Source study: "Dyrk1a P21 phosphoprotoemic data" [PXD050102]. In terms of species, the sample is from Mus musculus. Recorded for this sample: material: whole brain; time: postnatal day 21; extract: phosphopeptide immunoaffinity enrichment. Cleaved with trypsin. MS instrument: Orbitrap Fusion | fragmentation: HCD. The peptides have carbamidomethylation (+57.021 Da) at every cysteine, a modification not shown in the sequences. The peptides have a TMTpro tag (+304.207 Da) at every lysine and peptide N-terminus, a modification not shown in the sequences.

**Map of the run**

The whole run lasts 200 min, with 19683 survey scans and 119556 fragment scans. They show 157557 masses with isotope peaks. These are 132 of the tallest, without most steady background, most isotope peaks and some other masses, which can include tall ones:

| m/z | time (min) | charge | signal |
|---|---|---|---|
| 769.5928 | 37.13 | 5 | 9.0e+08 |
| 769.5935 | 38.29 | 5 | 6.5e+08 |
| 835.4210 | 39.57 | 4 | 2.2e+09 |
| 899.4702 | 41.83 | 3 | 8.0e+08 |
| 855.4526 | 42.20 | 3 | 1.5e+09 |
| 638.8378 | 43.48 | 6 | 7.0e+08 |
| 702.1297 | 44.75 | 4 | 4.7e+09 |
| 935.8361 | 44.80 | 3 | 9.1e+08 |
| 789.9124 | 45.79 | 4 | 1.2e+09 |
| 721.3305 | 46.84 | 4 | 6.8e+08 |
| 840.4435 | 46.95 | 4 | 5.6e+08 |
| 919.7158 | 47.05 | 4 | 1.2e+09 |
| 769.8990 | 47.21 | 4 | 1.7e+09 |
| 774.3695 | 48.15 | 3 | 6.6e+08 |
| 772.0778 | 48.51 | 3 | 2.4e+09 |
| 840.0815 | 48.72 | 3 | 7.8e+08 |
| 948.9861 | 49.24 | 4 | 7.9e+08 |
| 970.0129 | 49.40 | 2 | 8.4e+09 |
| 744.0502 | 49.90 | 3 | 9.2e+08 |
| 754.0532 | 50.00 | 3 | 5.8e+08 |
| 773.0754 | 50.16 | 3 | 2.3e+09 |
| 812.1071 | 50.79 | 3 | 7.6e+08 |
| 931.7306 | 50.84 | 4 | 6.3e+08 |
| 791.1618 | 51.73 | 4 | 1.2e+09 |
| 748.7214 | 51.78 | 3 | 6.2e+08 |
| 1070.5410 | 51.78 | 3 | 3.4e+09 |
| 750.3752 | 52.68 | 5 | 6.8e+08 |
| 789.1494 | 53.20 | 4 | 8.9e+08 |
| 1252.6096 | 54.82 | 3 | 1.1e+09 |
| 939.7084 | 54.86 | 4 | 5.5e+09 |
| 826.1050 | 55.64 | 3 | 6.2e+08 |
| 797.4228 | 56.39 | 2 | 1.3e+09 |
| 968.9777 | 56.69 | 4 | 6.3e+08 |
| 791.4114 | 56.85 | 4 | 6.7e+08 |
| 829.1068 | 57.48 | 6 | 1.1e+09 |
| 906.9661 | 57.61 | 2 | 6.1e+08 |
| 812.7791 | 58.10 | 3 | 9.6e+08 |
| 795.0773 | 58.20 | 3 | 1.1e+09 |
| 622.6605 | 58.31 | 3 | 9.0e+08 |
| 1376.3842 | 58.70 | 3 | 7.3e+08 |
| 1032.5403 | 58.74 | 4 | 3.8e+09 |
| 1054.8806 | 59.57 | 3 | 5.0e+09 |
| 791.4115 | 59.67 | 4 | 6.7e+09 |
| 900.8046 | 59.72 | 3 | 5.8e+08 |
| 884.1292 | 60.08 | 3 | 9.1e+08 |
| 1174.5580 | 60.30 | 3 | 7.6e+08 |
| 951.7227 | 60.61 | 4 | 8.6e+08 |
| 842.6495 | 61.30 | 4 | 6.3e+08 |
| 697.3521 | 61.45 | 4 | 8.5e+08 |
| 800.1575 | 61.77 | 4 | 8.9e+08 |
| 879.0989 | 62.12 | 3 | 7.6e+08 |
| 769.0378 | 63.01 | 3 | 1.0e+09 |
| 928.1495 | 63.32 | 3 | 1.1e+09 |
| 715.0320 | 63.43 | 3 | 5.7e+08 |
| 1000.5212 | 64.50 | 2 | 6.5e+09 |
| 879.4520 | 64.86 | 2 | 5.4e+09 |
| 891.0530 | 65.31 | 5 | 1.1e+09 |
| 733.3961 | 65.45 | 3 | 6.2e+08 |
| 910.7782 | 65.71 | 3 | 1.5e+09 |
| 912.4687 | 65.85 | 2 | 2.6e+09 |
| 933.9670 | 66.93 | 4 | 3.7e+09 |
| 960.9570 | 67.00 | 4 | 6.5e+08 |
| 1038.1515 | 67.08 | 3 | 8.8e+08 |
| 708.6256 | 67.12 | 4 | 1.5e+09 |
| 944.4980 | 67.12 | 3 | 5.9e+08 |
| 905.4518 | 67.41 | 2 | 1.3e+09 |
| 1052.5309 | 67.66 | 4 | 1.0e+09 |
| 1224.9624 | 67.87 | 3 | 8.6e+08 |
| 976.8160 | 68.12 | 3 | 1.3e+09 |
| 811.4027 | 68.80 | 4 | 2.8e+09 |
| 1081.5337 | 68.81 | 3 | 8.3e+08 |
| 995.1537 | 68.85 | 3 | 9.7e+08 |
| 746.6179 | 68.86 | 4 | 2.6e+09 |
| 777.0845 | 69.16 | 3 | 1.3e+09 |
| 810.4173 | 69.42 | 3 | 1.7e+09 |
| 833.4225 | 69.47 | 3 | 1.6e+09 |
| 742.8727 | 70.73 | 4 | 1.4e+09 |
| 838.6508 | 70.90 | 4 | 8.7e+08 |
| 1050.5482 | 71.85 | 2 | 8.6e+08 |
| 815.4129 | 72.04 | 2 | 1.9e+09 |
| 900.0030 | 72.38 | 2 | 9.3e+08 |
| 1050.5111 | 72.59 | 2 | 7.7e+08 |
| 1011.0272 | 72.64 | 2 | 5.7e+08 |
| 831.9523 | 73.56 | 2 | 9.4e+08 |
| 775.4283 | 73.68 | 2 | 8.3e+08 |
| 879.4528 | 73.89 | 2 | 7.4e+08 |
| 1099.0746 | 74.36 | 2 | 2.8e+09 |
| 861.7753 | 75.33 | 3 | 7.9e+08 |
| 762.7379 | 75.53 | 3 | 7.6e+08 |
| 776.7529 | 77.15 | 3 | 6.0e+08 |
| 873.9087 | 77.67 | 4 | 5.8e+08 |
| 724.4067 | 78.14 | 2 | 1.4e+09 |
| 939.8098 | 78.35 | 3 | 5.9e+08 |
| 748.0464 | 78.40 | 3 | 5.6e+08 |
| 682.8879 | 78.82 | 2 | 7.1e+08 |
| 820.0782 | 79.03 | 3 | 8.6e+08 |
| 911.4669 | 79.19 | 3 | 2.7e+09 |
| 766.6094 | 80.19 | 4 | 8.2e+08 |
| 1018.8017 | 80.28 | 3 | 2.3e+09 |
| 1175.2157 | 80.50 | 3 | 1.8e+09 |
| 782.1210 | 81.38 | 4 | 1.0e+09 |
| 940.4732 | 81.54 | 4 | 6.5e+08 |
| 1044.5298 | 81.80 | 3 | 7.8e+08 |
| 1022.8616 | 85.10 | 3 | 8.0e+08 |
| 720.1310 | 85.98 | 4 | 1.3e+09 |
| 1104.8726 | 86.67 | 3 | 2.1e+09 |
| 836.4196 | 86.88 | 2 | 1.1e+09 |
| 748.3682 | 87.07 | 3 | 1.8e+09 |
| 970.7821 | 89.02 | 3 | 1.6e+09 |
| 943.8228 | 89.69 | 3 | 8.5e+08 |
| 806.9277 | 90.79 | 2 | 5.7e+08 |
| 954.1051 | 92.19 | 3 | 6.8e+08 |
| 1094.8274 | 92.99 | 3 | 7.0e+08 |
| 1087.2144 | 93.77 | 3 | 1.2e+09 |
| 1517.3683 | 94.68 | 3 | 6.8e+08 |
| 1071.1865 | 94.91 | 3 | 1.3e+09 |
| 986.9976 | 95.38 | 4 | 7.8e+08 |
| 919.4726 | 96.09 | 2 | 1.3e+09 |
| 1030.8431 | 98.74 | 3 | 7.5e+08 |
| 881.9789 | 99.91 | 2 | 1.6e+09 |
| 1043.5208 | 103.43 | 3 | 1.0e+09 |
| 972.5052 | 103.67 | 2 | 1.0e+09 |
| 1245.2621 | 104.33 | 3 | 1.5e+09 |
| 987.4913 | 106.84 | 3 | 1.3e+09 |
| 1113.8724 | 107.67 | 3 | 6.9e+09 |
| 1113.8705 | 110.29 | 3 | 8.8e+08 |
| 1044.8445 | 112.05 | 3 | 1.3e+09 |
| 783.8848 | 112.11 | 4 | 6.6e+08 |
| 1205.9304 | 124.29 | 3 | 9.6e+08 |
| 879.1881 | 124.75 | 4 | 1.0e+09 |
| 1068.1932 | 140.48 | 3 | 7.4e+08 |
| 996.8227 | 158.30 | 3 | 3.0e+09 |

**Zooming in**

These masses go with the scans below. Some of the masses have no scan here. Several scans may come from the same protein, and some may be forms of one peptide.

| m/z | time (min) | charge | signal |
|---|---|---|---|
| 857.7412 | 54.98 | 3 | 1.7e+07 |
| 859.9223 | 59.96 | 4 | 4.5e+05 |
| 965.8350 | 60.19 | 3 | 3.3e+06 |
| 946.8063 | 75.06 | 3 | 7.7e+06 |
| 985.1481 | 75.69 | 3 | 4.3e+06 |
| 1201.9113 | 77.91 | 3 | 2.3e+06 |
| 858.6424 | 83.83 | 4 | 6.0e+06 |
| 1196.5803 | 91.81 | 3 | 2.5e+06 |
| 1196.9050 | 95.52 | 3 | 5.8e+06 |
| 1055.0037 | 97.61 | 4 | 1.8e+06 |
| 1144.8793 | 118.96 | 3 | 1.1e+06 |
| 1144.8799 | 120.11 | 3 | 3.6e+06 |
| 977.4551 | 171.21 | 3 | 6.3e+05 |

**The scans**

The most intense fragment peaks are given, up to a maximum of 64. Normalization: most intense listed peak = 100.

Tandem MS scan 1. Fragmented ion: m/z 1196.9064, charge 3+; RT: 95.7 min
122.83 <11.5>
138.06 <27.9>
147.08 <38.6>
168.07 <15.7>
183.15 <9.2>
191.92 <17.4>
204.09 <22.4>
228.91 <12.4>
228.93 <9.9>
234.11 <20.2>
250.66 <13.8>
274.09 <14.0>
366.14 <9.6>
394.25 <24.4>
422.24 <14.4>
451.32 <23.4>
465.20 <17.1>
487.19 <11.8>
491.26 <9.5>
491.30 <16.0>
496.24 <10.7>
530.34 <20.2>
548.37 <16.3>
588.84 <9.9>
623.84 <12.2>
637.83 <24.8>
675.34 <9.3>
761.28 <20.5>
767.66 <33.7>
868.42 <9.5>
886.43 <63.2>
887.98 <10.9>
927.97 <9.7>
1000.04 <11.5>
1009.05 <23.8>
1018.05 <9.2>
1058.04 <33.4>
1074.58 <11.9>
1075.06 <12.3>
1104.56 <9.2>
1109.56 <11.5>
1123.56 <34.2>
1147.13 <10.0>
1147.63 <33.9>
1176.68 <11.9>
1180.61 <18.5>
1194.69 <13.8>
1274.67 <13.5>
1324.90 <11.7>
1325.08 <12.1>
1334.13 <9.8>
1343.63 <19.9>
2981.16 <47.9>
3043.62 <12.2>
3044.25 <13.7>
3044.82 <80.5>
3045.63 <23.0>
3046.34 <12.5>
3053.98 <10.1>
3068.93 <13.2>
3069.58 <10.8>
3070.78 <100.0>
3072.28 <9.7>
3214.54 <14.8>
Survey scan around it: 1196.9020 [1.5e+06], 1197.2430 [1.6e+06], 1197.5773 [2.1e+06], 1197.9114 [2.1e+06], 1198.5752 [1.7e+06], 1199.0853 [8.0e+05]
Assignments:
m/z 147.08: y1
m/z 234.11: y2
m/z 465.20: y5
m/z 675.34: y7
m/z 886.43: y10
m/z 1343.63: y15
m/z 496.24: b5^2
m/z 1104.56: b6
m/z 1274.67: b8
m/z 637.83: b8^2
m/z 1058.04: b16^2
m/z 1123.56: b17^2
m/z 868.42: y10-18
m/z 530.34: b2-98
m/z 1176.68: b8-98
m/z 588.84: b8-98^2
m/z 887.98: b14-98^2
m/z 927.97: b14-18^2
m/z 1009.05: b16-98^2
m/z 1074.58: b17-98^2
m/z 1180.61: b19-98^2
m/z 422.24: internal PGGPI
Top candidate: RS[+79.9663]PEHLGLPQSQSALEMPN[+0.9840]GSTPGGPISSGSQ
Match probability: 90%
Competing matches: n/a
Source protein: Serine/threonine-protein phosphatase 6 regulatory subunit 1 (Ppp6r1, Q7TSI3)

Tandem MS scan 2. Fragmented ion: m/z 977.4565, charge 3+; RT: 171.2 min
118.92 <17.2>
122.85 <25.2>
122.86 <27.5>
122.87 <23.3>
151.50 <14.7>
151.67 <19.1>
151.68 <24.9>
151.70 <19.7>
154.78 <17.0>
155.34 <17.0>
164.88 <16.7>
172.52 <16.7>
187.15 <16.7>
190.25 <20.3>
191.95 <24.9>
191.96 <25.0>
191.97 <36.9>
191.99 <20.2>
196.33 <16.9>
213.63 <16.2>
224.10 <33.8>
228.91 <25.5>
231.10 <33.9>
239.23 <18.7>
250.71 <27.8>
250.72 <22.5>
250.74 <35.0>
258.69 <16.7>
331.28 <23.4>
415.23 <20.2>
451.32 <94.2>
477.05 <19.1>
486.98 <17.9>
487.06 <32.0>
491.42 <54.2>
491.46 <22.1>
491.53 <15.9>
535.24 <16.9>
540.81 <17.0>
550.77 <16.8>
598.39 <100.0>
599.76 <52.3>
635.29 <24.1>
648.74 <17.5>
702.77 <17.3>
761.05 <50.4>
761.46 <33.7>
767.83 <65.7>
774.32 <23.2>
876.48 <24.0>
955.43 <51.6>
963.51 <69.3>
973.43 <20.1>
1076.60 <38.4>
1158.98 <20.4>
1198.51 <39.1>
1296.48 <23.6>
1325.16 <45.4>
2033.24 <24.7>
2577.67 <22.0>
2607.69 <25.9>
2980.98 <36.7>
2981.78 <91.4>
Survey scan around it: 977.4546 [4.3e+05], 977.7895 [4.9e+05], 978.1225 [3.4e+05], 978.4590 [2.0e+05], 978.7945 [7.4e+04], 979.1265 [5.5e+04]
Assignments:
m/z 451.32: y1
m/z 598.39: y2
m/z 761.46: y3
m/z 876.48: y4
m/z 963.51: y5
m/z 1076.60: y6
m/z 1296.48: b7
m/z 955.43: b5-98
m/z 1198.51: b7-98
Top candidate: S[+79.9663]WDS[+79.9663]LNEAGTTEVLSDYFK
Match probability: 90%
Competing matches: n/a
Source protein: PDCD10 and GCKIII kinases-associated protein 1 (Pgcka1, Q99K99)

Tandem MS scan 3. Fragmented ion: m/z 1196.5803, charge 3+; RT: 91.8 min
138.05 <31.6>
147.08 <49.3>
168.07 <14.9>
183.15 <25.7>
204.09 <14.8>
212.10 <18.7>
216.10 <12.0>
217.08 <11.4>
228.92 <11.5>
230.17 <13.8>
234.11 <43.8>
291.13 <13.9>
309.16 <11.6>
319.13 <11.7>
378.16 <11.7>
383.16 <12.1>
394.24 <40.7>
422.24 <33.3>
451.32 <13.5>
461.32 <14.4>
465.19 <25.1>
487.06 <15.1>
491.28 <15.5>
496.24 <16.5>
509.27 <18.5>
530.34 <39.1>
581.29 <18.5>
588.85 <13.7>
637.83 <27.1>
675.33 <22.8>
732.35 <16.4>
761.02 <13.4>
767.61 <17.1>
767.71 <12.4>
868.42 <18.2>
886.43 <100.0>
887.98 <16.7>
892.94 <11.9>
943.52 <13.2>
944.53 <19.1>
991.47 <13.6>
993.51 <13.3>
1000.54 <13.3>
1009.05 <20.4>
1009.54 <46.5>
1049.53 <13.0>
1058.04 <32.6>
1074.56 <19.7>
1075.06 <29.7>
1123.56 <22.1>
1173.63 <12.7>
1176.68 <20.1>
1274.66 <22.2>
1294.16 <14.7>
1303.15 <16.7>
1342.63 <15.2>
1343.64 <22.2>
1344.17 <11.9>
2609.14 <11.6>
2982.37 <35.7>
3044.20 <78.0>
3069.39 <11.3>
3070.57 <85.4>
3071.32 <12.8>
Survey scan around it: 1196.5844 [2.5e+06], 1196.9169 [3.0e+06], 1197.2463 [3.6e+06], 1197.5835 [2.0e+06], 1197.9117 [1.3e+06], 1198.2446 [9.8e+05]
Against scan 1, this peptide measures about 0.98 Da lighter. The peaks in common include scan 1's b8^2, b16^2, b17^2, y1, y2, y5, y7 and y10. Moved by the same mass: scan 1's y15 to 1342.63.
Assignments:
m/z 147.08: y1
m/z 234.11: y2
m/z 291.13: y3
m/z 378.16: y4
m/z 465.19: y5
m/z 675.33: y7
m/z 732.35: y8
m/z 886.43: y10
m/z 1342.63: y15
m/z 461.32: b1
m/z 991.47: b5
m/z 496.24: b5^2
m/z 581.29: b7^2
m/z 1274.66: b8
m/z 637.83: b8^2
m/z 993.51: b15^2
m/z 1058.04: b16^2
m/z 1123.56: b17^2
m/z 216.10: y2-18
m/z 217.08: y2-17
m/z 868.42: y10-18
m/z 530.34: b2-98
m/z 1176.68: b8-98
m/z 588.85: b8-98^2
m/z 892.94: b13-17^2
m/z 887.98: b14-98^2
m/z 944.53: b15-98^2
m/z 1009.05: b16-98^2
m/z 1049.53: b16-17^2
m/z 1074.56: b17-98^2
m/z 212.10: internal PN
m/z 309.16: internal PGGP
m/z 319.13: internal SSGS
m/z 422.24: internal PGGPI
m/z 509.27: internal PGGPIS
m/z 1009.54: b16-98^2 isotope
m/z 1075.06: b17-98^2 isotope
m/z 1343.64: y15 isotope
Top candidate: RS[+79.9663]PEHLGLPQSQSALEMPNGSTPGGPISSGSQ
Match probability: 99%
Competing matches: n/a
Source protein: Serine/threonine-protein phosphatase 6 regulatory subunit 1 (Ppp6r1, Q7TSI3)

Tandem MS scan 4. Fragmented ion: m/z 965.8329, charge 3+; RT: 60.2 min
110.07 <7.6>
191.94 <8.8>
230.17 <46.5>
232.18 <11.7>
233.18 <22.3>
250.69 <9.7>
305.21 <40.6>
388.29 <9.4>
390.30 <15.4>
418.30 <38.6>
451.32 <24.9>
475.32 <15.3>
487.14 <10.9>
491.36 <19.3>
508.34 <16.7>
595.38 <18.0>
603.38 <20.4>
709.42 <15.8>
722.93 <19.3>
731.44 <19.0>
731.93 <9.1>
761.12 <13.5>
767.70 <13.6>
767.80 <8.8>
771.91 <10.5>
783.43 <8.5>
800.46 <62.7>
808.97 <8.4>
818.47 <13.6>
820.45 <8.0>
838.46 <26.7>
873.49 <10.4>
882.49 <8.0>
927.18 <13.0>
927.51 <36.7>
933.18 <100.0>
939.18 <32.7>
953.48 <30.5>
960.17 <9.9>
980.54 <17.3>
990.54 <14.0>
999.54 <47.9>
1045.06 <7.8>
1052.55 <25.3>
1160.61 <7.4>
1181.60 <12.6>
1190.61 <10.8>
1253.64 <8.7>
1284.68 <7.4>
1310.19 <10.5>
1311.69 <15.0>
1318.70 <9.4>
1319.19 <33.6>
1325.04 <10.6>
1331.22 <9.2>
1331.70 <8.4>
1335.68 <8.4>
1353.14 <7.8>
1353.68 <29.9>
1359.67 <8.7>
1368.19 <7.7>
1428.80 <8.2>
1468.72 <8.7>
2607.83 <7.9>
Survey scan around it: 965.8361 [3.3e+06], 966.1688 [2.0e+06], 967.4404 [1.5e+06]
Assignments:
m/z 451.32: y1
m/z 508.34: y2
m/z 595.38: y3
m/z 709.42: y4
m/z 838.46: y5
m/z 953.48: y6
m/z 1052.55: y7
m/z 1181.60: y8
m/z 1353.68: y10
m/z 1468.72: y11
m/z 999.54: y13^2
m/z 418.30: b1
m/z 475.32: b2
m/z 603.38: b3
m/z 731.44: b4
m/z 771.91: b8^2
m/z 820.45: y5-18
m/z 1335.68: y10-18
m/z 990.54: y13-18^2
m/z 1190.61: y17-98^2
m/z 800.46: b5-98
m/z 722.93: b8-98^2
m/z 808.97: b10-98^2
m/z 873.49: b11-98^2
m/z 980.54: b13-98^2
m/z 1045.06: b14-98^2
m/z 390.30: a1
m/z 933.18: p-98^3
m/z 960.17: p-17^3
m/z 305.21: cleaved tag
Top candidate: LGQQS[+79.9663]PKDTAEVDENSGK
Match probability: 99%
Competing matches: n/a
Source protein: ATP-dependent RNA helicase DDX51 (Ddx51, Q6P9R1)

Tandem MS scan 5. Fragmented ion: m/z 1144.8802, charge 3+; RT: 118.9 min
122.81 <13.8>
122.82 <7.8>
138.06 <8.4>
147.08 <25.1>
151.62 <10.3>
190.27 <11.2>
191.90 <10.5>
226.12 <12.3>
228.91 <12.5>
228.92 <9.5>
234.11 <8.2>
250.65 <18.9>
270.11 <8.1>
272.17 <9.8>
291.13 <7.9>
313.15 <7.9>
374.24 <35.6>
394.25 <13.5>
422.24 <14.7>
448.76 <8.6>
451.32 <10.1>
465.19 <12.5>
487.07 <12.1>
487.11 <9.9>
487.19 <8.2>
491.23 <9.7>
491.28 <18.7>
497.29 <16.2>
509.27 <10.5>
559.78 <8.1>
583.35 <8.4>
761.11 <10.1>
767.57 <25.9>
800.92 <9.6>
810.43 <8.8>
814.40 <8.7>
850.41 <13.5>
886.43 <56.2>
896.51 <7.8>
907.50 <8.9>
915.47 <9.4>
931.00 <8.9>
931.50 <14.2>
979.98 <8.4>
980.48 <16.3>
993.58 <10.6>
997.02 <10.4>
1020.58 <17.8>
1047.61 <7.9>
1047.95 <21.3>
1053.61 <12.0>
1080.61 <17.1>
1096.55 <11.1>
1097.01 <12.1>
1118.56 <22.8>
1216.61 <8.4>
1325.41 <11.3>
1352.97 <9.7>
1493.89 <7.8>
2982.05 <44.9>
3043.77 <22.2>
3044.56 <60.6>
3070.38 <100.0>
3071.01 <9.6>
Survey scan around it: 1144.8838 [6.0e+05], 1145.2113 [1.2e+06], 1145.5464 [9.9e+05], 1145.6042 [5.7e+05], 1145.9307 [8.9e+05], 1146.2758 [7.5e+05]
Assignments:
m/z 147.08: y1
m/z 234.11: y2
m/z 291.13: y3
m/z 465.19: y5
m/z 886.43: y10
m/z 1118.56: b7
m/z 559.78: b7^2
m/z 915.47: b14^2
m/z 979.98: b15^2
m/z 907.50: b6-98
m/z 1020.58: b7-98
m/z 814.40: b12-18^2
m/z 850.41: b13-17^2
m/z 931.00: b15-98^2
m/z 313.15: internal PQS
m/z 422.24: internal PGGPI
m/z 509.27: internal PGGPIS
m/z 931.50: b15-98^2 isotope
m/z 980.48: b15^2 isotope
Top candidate: S[+79.9663]PEHLGLPQSQSALEMPNGSTPGGPISSGSQ selected as M+1
Match probability: 50%
Competing matches: S[+79.9663]PEHLGLPQSQSALEMPN[+0.9840]GSTPGGPISSGSQ (40%)
Source protein: Serine/threonine-protein phosphatase 6 regulatory subunit 1 (Ppp6r1, Q7TSI3)

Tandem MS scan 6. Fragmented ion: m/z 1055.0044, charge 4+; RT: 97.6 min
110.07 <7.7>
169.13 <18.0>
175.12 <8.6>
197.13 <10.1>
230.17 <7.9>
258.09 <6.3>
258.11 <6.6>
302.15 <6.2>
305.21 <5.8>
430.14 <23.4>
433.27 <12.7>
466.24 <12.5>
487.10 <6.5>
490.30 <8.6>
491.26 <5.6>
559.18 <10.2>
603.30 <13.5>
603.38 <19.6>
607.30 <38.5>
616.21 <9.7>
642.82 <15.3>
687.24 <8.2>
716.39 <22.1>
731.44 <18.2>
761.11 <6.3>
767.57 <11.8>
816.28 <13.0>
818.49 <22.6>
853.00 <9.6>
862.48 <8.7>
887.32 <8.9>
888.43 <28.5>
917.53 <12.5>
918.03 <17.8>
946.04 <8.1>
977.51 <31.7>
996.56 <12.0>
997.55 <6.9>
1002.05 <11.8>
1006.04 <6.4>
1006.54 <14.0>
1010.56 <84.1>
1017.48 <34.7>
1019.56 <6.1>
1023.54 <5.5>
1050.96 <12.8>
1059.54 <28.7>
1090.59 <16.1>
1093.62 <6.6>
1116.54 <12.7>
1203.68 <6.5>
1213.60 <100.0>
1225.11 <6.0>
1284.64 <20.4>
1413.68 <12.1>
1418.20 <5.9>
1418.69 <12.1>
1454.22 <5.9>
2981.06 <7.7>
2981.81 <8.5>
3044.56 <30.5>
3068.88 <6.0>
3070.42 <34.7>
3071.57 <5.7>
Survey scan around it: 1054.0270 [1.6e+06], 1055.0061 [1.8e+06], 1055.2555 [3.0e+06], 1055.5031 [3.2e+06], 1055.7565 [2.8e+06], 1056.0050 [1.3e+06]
Assignments:
m/z 175.12: y1
m/z 466.24: y3
m/z 603.30: y4
m/z 302.15: y4^2
m/z 716.39: y5
m/z 888.43: y7
m/z 1017.48: y8
m/z 1116.54: y9
m/z 1213.60: y10
m/z 607.30: y10^2
m/z 1284.64: y11
m/z 642.82: y11^2
m/z 1413.68: y12
m/z 433.27: b1
m/z 490.30: b2
m/z 603.38: b3
m/z 731.44: b4
m/z 862.48: b5
m/z 977.51: b6
m/z 1090.59: b7
m/z 1203.68: b8
m/z 818.49: b9^2
m/z 1059.54: b13^2
m/z 853.00: b10-98^2
m/z 917.53: b11-98^2
m/z 946.04: b12-98^2
m/z 1010.56: b13-98^2
m/z 1225.11: b17-98^2
m/z 1418.20: b21-98^2
m/z 169.13: internal PV-28
m/z 197.13: internal PV
m/z 258.09: internal PC
m/z 258.11: internal EGA
m/z 430.14: internal PCGD
m/z 559.18: internal PCGDE
m/z 616.21: internal PCGDEG
m/z 110.07: imm. H
m/z 305.21: cleaved tag
m/z 918.03: b11-98^2 isotope
m/z 1418.69: b21-98^2 isotope
Top candidate: QGLQMDILKS[+79.9663]EGEPCGDEGAEAPVEGDIHYQR
Match probability: 99%
Competing matches: n/a
Source protein: Vesicular inhibitory amino acid transporter (Slc32a1, O35633)

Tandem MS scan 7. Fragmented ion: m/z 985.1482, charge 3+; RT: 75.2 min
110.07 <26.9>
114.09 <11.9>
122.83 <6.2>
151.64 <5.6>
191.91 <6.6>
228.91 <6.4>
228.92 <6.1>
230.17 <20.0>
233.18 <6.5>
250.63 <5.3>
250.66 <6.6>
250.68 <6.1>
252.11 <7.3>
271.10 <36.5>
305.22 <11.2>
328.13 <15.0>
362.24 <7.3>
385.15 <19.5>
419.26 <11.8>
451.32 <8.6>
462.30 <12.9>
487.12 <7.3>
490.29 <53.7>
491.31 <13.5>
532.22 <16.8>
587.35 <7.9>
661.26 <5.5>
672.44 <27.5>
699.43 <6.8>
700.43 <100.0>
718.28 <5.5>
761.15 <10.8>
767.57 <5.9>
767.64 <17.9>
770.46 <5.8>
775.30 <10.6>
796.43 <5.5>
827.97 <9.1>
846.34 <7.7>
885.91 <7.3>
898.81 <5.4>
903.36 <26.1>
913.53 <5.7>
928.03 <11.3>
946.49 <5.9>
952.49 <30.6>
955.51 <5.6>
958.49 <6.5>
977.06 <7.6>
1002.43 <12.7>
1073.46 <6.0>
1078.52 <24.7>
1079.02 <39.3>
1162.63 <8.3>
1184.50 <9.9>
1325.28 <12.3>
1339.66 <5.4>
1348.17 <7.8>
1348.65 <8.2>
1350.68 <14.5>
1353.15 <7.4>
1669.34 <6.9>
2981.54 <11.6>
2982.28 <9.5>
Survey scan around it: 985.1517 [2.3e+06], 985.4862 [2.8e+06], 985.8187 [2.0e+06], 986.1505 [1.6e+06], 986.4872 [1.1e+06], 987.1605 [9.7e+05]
Assignments:
m/z 271.10: y2
m/z 328.13: y3
m/z 385.15: y4
m/z 532.22: y5
m/z 661.26: y6
m/z 718.28: y7
m/z 775.30: y8
m/z 846.34: y9
m/z 903.36: y10
m/z 1002.43: y11
m/z 1073.46: y12
m/z 362.24: b1
m/z 419.26: b2
m/z 490.29: b3
m/z 587.35: b4
m/z 700.43: b5
m/z 1184.50: y13-17
m/z 1078.52: y20-98^2
m/z 770.46: b11-98^2
m/z 827.97: b12-98^2
m/z 977.06: b15-98^2
m/z 1162.63: b20-98^2
m/z 462.30: a3
m/z 672.44: a5
m/z 952.49: p-98^3
m/z 252.11: internal GGH
m/z 110.07: imm. H
m/z 305.22: cleaved tag
m/z 1079.02: y20-98^2 isotope
Top candidate: GGAPLPPS[+79.9663]GSKDQAVGAGGEFGGHD
Match probability: 60%
Competing matches: GGAPLPPSGS[+79.9663]KDQAVGAGGEFGGHD (35%)
Source protein: Vesicular inhibitory amino acid transporter (Slc32a1, O35633)

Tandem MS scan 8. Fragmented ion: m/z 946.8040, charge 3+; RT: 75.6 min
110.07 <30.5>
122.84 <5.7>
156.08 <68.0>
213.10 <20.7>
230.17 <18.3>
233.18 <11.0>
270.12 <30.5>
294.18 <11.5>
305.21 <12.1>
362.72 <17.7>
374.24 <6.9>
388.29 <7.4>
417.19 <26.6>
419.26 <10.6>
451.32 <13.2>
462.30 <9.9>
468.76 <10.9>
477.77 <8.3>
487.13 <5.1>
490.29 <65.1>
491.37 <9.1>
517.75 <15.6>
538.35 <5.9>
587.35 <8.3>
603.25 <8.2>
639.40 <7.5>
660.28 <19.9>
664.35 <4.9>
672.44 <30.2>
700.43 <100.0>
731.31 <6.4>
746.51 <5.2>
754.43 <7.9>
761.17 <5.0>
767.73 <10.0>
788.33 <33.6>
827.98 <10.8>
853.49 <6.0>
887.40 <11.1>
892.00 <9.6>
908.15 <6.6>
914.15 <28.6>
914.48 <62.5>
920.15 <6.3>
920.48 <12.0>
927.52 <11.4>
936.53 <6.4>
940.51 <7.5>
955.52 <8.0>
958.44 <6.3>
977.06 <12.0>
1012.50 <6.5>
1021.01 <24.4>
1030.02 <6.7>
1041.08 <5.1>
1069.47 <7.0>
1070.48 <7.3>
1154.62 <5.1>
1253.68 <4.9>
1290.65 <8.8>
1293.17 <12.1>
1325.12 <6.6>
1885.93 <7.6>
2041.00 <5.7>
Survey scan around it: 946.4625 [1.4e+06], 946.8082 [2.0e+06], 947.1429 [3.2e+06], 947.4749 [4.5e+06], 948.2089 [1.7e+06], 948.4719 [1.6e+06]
Assignments:
m/z 156.08: y1
m/z 213.10: y2
m/z 270.12: y3
m/z 417.19: y4
m/z 603.25: y6
m/z 660.28: y7
m/z 731.31: y8
m/z 788.33: y9
m/z 887.40: y10
m/z 958.44: y11
m/z 419.26: b2
m/z 490.29: b3
m/z 587.35: b4
m/z 700.43: b5
m/z 1069.47: y12-17
m/z 2041.00: y19-98
m/z 1021.01: y19-98^2
m/z 827.98: b12-98^2
m/z 892.00: b13-98^2
m/z 927.52: b14-98^2
m/z 977.06: b15-98^2
m/z 1041.08: b17-98^2
m/z 462.30: a3
m/z 672.44: a5
m/z 914.15: p-98^3
m/z 110.07: imm. H
m/z 305.21: cleaved tag
m/z 914.48: p-98^3 isotope
m/z 1070.48: y12-17 isotope
Top candidate: GGAPLPPS[+79.9663]GSKDQAVGAGGEFGGH
Match probability: 60%
Competing matches: GGAPLPPSGS[+79.9663]KDQAVGAGGEFGGH (40%)
Source protein: Vesicular inhibitory amino acid transporter (Slc32a1, O35633)

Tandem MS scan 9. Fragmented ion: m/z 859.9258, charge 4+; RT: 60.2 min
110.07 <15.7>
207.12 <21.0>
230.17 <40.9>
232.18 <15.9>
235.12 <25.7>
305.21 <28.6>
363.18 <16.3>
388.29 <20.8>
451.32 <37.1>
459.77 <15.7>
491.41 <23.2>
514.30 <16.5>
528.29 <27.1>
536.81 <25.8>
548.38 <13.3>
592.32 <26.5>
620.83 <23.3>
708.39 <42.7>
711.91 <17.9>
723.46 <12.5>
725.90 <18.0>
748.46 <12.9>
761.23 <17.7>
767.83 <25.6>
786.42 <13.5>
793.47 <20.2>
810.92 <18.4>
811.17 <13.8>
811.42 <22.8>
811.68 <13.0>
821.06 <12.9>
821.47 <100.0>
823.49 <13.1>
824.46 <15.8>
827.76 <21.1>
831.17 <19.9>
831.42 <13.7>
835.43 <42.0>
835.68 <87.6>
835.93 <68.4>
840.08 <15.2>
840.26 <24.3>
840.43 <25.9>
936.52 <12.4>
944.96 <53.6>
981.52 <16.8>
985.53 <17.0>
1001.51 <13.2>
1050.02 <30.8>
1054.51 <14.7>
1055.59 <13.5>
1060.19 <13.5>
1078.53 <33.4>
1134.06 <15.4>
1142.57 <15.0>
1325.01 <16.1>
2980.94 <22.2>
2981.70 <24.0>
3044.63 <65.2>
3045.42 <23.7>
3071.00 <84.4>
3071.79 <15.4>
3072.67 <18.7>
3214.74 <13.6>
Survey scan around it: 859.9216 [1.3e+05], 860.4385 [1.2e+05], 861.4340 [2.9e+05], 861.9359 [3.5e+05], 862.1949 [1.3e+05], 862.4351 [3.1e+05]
Assignments:
m/z 451.32: y1
m/z 936.52: y5
m/z 708.39: b5
m/z 821.47: b6
m/z 1055.59: b8
m/z 528.29: b8^2
m/z 592.32: b9^2
m/z 620.83: b10^2
m/z 725.90: b12^2
m/z 944.96: y13-98^2
m/z 1050.02: y15-98^2
m/z 1078.53: y16-98^2
m/z 1142.57: y17-98^2
m/z 793.47: a6
m/z 835.43: p-98^4
m/z 363.18: internal PHQ
m/z 110.07: imm. H
m/z 305.21: cleaved tag
m/z 835.68: p-98^4 isotope
m/z 835.93: p-98^4 2nd isotope
Top candidate: GSTTGLPHQGPLPQEDS[+79.9663]EERPCVEK
Match probability: 90%
Competing matches: n/a
Source protein: PDCD10 and GCKIII kinases-associated protein 1 (Pgcka1, Q99K99)

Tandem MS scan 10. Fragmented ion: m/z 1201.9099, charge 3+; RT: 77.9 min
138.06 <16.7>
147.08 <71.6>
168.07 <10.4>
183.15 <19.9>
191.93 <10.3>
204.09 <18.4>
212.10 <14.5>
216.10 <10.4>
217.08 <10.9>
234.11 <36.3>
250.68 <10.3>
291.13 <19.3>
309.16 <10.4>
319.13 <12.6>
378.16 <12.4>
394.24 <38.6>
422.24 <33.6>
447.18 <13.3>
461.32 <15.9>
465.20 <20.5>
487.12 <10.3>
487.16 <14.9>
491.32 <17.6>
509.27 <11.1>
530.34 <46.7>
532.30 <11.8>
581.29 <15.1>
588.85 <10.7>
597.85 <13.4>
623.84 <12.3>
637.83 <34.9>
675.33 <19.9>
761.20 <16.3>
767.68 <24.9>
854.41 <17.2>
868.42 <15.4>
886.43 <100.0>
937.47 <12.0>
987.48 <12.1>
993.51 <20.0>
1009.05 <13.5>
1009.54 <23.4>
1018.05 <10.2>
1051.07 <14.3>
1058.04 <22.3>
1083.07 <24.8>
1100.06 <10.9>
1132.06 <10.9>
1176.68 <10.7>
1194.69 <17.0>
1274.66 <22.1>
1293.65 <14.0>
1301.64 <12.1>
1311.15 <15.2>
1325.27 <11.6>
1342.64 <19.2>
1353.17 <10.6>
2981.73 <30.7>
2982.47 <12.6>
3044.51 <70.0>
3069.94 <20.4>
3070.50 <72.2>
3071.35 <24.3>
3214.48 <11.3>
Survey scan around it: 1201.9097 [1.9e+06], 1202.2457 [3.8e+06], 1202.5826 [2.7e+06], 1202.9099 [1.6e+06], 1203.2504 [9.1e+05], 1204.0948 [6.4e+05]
Relative to scan 3, the neutral mass is about 15.99 Da heavier. Shared peaks include scan 3's y1, y2, y3, y4, y5, y7, y10 and y15.
Assignments:
m/z 147.08: y1
m/z 234.11: y2
m/z 291.13: y3
m/z 378.16: y4
m/z 465.20: y5
m/z 675.33: y7
m/z 886.43: y10
m/z 987.48: y11
m/z 1342.64: y15
m/z 461.32: b1
m/z 854.41: b4
m/z 581.29: b7^2
m/z 1274.66: b8
m/z 637.83: b8^2
m/z 993.51: b15^2
m/z 1058.04: b16^2
m/z 216.10: y2-18
m/z 217.08: y2-17
m/z 447.18: y5-18
m/z 868.42: y10-18
m/z 530.34: b2-98
m/z 532.30: b7-98^2
m/z 1176.68: b8-98
m/z 588.85: b8-98^2
m/z 1009.05: b16-98^2
m/z 212.10: internal PN
m/z 309.16: internal PGGP
m/z 319.13: internal SSGS
m/z 422.24: internal PGGPI
m/z 509.27: internal PGGPIS
m/z 1009.54: b16-98^2 isotope
Top candidate: RS[+79.9663]PEHLGLPQSQSALEM[+15.9949]PNGSTPGGPISSGSQ
Match probability: 99%
Competing matches: n/a
Source protein: Serine/threonine-protein phosphatase 6 regulatory subunit 1 (Ppp6r1, Q7TSI3)

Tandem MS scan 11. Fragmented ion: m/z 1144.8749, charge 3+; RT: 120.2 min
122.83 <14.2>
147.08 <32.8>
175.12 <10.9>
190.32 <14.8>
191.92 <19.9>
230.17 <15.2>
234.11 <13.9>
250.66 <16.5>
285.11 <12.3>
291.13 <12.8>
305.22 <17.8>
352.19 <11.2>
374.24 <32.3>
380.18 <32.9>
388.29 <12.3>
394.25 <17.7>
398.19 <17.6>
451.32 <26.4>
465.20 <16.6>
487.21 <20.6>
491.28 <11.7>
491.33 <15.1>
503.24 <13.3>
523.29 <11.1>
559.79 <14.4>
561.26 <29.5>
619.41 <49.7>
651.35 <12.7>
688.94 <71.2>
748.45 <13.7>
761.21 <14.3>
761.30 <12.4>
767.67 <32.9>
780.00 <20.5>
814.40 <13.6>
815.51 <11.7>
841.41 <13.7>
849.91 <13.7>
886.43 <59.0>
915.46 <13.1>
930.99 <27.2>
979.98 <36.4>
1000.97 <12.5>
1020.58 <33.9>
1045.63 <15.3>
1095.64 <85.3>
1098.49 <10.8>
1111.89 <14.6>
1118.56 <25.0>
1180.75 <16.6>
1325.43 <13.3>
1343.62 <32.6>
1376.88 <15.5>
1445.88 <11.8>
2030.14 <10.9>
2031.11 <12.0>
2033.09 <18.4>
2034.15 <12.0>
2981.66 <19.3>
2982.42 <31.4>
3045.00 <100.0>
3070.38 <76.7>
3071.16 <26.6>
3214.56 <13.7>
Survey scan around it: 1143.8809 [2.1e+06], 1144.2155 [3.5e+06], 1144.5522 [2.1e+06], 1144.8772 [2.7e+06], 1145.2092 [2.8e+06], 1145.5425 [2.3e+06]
Against scan 1, the neutral mass is about 156.09 Da lighter. The peaks in common include scan 1's y1, y2, y5, y10 and y15. Shifted by that mass, divided by the ion's charge: scan 1's b8 to 1118.56 (b7 here), b8^2 to 559.79 (b7^2 here), b16^2 to 979.98 (b15^2 here).
Assignments:
m/z 147.08: y1
m/z 234.11: y2
m/z 291.13: y3
m/z 465.20: y5
m/z 886.43: y10
m/z 1343.62: y15
m/z 503.24: b6^2
m/z 1118.56: b7
m/z 559.79: b7^2
m/z 915.46: b14^2
m/z 979.98: b15^2
m/z 561.26: y6-17
m/z 1020.58: b7-98
m/z 814.40: b12-18^2
m/z 849.91: b13-18^2
m/z 930.99: b15-98^2
m/z 305.22: cleaved tag
Top candidate: S[+79.9663]PEHLGLPQSQSALEMPN[+0.9840]GSTPGGPISSGSQ
Match probability: 80%
Competing matches: S[+79.9663]PEHLGLPQSQSALEMPNGSTPGGPISSGSQ selected as M+1 (5%)
Source protein: Serine/threonine-protein phosphatase 6 regulatory subunit 1 (Ppp6r1, Q7TSI3)

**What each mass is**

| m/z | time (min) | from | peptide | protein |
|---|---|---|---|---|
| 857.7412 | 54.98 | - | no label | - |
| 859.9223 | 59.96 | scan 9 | GSTTGLPHQGPLPQEDS[+79.9663]EERPCVEK | Pgcka1 |
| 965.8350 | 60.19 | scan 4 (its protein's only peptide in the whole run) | LGQQS[+79.9663]PKDTAEVDENSGK | Ddx51 (rests on one peptide) |
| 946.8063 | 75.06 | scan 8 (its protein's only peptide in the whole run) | GGAPLPPS[+79.9663]GSKDQAVGAGGEFGGH (site uncertain) | Slc32a1 (rests on one peptide) |
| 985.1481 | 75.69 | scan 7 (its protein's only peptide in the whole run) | GGAPLPPS[+79.9663]GSKDQAVGAGGEFGGHD (site uncertain) | Slc32a1 (rests on one peptide) |
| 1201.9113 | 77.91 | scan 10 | RS[+79.9663]PEHLGLPQSQSALEM[+15.9949]PNGSTPGGPISSGSQ | Ppp6r1 |
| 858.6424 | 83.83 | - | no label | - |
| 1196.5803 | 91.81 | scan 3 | RS[+79.9663]PEHLGLPQSQSALEMPNGSTPGGPISSGSQ | Ppp6r1 |
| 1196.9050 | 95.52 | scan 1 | RS[+79.9663]PEHLGLPQSQSALEMPN[+0.9840]GSTPGGPISSGSQ | Ppp6r1 |
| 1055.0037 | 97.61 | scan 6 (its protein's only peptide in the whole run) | QGLQMDILKS[+79.9663]EGEPCGDEGAEAPVEGDIHYQR | Slc32a1 (rests on one peptide) |
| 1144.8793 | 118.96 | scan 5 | S[+79.9663]PEHLGLPQSQSALEMPNGSTPGGPISSGSQ selected as M+1 (uncertain) | Ppp6r1 |
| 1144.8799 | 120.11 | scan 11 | S[+79.9663]PEHLGLPQSQSALEMPN[+0.9840]GSTPGGPISSGSQ (uncertain) | Ppp6r1 |
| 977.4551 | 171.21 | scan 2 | S[+79.9663]WDS[+79.9663]LNEAGTTEVLSDYFK | Pgcka1 |

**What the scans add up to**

- Scans 1, 3, 5, 10 and 11: 2 peptides of Serine/threonine-protein phosphatase 6 regulatory subunit 1 (Ppp6r1, Q7TSI3). These scans cover residues 825-856 of its 856 residues.
- Scans 2 and 9: 2 peptides of PDCD10 and GCKIII kinases-associated protein 1 (Pgcka1, Q99K99). These scans cover residues 68-92 and 237-255 of its 313 residues.
- Scans 6, 7 and 8: 3 peptides of Vesicular inhibitory amino acid transporter (Slc32a1, O35633). These scans cover residues 56-112 of its 525 residues.